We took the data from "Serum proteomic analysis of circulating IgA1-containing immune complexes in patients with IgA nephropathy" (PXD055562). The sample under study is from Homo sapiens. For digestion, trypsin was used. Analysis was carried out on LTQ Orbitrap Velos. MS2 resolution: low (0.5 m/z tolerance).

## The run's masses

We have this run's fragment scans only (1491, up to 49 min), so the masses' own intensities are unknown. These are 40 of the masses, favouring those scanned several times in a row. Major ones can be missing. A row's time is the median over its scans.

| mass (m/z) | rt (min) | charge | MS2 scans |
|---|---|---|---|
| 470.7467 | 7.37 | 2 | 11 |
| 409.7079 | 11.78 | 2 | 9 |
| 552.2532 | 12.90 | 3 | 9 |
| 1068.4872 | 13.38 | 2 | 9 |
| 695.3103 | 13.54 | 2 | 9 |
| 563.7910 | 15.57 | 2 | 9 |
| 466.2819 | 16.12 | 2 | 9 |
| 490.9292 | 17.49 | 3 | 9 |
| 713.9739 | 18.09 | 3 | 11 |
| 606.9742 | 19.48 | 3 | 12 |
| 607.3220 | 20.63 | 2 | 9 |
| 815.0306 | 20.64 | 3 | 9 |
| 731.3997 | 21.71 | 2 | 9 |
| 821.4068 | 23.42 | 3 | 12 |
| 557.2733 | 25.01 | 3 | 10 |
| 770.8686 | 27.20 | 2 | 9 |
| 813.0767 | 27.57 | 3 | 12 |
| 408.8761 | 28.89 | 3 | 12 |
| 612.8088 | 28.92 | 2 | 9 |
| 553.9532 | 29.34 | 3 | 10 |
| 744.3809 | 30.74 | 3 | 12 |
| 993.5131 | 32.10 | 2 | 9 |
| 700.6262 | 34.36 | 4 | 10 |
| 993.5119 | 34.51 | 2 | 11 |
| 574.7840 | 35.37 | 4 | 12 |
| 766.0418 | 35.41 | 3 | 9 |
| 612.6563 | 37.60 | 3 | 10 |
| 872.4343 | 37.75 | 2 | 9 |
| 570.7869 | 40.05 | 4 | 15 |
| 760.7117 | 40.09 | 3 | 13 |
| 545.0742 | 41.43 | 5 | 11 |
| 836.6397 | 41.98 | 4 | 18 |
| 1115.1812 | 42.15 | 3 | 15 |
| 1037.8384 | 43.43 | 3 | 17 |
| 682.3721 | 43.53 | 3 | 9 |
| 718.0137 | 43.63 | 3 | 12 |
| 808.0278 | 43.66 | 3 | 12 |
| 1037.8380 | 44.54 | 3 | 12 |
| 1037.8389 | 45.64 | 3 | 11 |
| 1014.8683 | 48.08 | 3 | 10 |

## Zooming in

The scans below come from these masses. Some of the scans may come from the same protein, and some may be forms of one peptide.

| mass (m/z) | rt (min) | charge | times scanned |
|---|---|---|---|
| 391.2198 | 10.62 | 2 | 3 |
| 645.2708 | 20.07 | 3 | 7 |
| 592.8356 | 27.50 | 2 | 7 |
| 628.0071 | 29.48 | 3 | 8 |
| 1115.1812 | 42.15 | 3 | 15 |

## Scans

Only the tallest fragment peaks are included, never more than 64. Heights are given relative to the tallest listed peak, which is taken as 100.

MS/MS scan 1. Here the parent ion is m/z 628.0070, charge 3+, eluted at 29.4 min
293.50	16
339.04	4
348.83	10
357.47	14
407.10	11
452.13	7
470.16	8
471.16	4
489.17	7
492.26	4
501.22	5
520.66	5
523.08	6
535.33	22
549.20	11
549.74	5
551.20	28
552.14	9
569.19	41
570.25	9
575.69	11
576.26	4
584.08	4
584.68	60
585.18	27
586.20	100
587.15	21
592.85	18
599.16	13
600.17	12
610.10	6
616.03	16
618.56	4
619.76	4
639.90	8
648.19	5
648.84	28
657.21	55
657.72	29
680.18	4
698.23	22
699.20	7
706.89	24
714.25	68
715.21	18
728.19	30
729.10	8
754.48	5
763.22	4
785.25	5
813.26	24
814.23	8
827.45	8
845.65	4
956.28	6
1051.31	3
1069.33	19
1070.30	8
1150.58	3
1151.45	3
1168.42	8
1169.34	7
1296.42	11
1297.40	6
Annotated peaks: none
ID: unknown

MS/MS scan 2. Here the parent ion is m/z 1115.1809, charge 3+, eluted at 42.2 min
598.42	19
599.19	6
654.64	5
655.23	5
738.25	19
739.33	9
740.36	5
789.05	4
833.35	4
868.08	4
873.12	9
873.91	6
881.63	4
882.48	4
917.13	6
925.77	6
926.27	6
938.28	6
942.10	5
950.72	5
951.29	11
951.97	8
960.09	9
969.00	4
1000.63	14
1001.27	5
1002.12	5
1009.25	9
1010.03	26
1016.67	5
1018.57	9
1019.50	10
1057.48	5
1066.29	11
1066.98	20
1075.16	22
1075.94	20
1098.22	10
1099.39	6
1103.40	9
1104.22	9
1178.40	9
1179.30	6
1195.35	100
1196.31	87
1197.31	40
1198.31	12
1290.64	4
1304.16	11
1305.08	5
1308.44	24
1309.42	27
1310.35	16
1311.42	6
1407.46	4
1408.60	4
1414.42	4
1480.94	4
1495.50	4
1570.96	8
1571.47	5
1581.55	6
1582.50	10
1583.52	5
Annotated peaks:
- y6+, 738.25
- y8+, 938.28
- y10+, 1098.22
- y11+, 1195.35
- y11++, 598.42
- y12+, 1308.44
- y12++, 654.64
- y13+, 1407.46
- y15+, 1581.55
- b19++, 969.00
- b20++, 1018.57
- b21++, 1075.16
- y11-NH3+, 1178.40
- y6+ iso1, 739.33
- y10+ iso1, 1099.39
- y11-NH3+ iso1, 1179.30
- y11+ iso1, 1196.31
ID: SAVQGPPERDLCGCYSVSSVLPGCAEPWNHGK
Confidence: 0.90

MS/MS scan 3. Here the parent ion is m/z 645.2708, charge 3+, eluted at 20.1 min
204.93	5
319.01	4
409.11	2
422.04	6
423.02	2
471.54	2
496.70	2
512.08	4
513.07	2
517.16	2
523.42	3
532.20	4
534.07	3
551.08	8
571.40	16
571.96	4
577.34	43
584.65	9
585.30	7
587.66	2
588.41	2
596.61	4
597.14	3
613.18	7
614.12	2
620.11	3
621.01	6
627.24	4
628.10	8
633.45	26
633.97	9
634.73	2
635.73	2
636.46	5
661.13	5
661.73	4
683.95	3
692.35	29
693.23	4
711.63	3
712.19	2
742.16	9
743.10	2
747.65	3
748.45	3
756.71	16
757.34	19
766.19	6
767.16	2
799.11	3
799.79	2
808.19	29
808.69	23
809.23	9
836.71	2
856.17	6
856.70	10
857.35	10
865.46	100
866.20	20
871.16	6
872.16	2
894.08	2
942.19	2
Annotated peaks:
- y3+, 409.11
- y4+, 512.08
- y5+, 613.18
- y6+, 742.16
- y7+, 871.16
- y8+, 942.19
- y10++, 584.65
- y12++, 692.35
- y13++, 756.71
- y14++, 808.19
- y15++, 865.46
- y15+++, 577.34
- b3+, 319.01
- b4+, 422.04
- b5+, 551.08
- b7+, 766.19
- b10++, 532.20
- b11++, 596.61
- b12++, 661.13
- b5-NH3+, 534.07
- b6-H2O+, 620.11
- y15-NH3++ or y15-H2O++, 856.70
- b4+ iso1, 423.02
- y5+ iso1, 614.12
- y6+ iso1, 743.10
- b7+ iso1, 767.16
- y7+ iso1, 872.16
ID: GFNCESKPEAEETCFDK
Confidence: 0.99

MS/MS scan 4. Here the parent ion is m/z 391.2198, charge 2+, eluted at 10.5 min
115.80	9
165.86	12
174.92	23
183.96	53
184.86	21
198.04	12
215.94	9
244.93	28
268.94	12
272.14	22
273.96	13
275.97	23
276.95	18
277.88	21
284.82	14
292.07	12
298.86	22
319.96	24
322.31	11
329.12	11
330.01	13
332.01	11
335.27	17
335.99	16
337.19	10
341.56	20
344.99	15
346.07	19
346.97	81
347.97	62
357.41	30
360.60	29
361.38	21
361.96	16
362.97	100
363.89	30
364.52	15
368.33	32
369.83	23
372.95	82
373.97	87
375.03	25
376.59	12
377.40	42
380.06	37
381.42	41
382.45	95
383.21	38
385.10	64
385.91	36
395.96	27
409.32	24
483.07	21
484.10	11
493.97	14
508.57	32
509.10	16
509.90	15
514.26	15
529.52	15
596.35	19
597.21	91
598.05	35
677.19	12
Annotated peaks: none
ID: unidentified

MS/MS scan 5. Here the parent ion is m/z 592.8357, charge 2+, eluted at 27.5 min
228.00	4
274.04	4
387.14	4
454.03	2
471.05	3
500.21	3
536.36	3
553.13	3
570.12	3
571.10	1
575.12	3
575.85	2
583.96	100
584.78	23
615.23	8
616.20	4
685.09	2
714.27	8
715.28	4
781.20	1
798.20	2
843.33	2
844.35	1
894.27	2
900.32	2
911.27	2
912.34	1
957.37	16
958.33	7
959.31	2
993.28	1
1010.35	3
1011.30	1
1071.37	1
Annotated peaks: none
ID: unassigned

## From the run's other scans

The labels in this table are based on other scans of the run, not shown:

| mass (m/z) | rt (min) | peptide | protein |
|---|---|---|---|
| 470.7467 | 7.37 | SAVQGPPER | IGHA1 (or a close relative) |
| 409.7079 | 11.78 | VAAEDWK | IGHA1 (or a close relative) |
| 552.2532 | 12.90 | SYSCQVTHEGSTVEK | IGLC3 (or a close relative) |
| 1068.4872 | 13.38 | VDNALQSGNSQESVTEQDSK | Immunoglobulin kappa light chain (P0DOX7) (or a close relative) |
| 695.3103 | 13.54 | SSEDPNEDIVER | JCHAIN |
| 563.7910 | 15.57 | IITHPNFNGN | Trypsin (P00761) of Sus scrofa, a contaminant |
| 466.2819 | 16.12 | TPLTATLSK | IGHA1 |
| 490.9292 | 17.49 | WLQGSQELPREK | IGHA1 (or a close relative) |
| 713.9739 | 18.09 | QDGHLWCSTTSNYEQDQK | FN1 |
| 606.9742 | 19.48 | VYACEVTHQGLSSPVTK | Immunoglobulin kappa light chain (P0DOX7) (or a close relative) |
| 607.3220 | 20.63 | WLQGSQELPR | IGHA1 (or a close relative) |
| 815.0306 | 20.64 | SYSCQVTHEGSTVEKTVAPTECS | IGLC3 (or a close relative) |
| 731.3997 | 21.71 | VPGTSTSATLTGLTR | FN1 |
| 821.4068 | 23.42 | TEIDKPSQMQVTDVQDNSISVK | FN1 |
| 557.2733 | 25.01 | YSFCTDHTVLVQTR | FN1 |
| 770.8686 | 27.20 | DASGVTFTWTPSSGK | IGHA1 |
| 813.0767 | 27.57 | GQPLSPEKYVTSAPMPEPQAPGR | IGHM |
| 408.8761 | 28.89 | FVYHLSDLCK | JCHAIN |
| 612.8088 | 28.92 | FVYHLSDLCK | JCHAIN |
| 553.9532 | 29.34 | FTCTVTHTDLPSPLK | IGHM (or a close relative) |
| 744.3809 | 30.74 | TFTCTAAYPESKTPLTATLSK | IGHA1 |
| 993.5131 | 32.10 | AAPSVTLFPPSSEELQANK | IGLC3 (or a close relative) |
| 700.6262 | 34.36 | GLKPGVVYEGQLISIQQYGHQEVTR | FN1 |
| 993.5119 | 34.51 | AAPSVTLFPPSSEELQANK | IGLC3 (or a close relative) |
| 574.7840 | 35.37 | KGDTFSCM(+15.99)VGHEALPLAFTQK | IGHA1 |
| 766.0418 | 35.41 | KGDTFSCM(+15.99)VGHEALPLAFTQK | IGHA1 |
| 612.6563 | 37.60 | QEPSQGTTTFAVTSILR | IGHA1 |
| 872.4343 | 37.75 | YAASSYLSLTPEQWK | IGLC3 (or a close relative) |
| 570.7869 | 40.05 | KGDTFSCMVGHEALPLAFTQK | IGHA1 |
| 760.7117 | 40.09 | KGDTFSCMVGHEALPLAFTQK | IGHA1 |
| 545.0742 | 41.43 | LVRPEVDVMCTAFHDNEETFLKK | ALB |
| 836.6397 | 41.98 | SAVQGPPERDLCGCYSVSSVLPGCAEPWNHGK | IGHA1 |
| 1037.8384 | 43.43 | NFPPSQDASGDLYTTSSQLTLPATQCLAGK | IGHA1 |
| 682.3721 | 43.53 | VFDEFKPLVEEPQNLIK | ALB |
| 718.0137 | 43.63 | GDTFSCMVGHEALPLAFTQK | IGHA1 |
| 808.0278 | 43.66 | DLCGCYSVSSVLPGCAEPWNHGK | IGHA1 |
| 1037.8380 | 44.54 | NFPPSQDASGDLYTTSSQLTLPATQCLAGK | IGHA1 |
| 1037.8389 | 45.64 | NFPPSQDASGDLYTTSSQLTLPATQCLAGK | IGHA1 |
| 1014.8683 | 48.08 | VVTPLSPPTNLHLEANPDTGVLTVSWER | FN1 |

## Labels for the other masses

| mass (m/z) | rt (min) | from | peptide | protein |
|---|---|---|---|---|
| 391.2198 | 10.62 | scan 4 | not assigned | - |
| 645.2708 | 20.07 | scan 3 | GFNCESKPEAEETCFDK | FN1 |
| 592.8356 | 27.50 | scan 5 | not assigned | - |
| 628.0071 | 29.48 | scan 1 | not assigned | - |
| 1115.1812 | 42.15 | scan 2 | SAVQGPPERDLCGCYSVSSVLPGCAEPWNHGK | IGHA1 |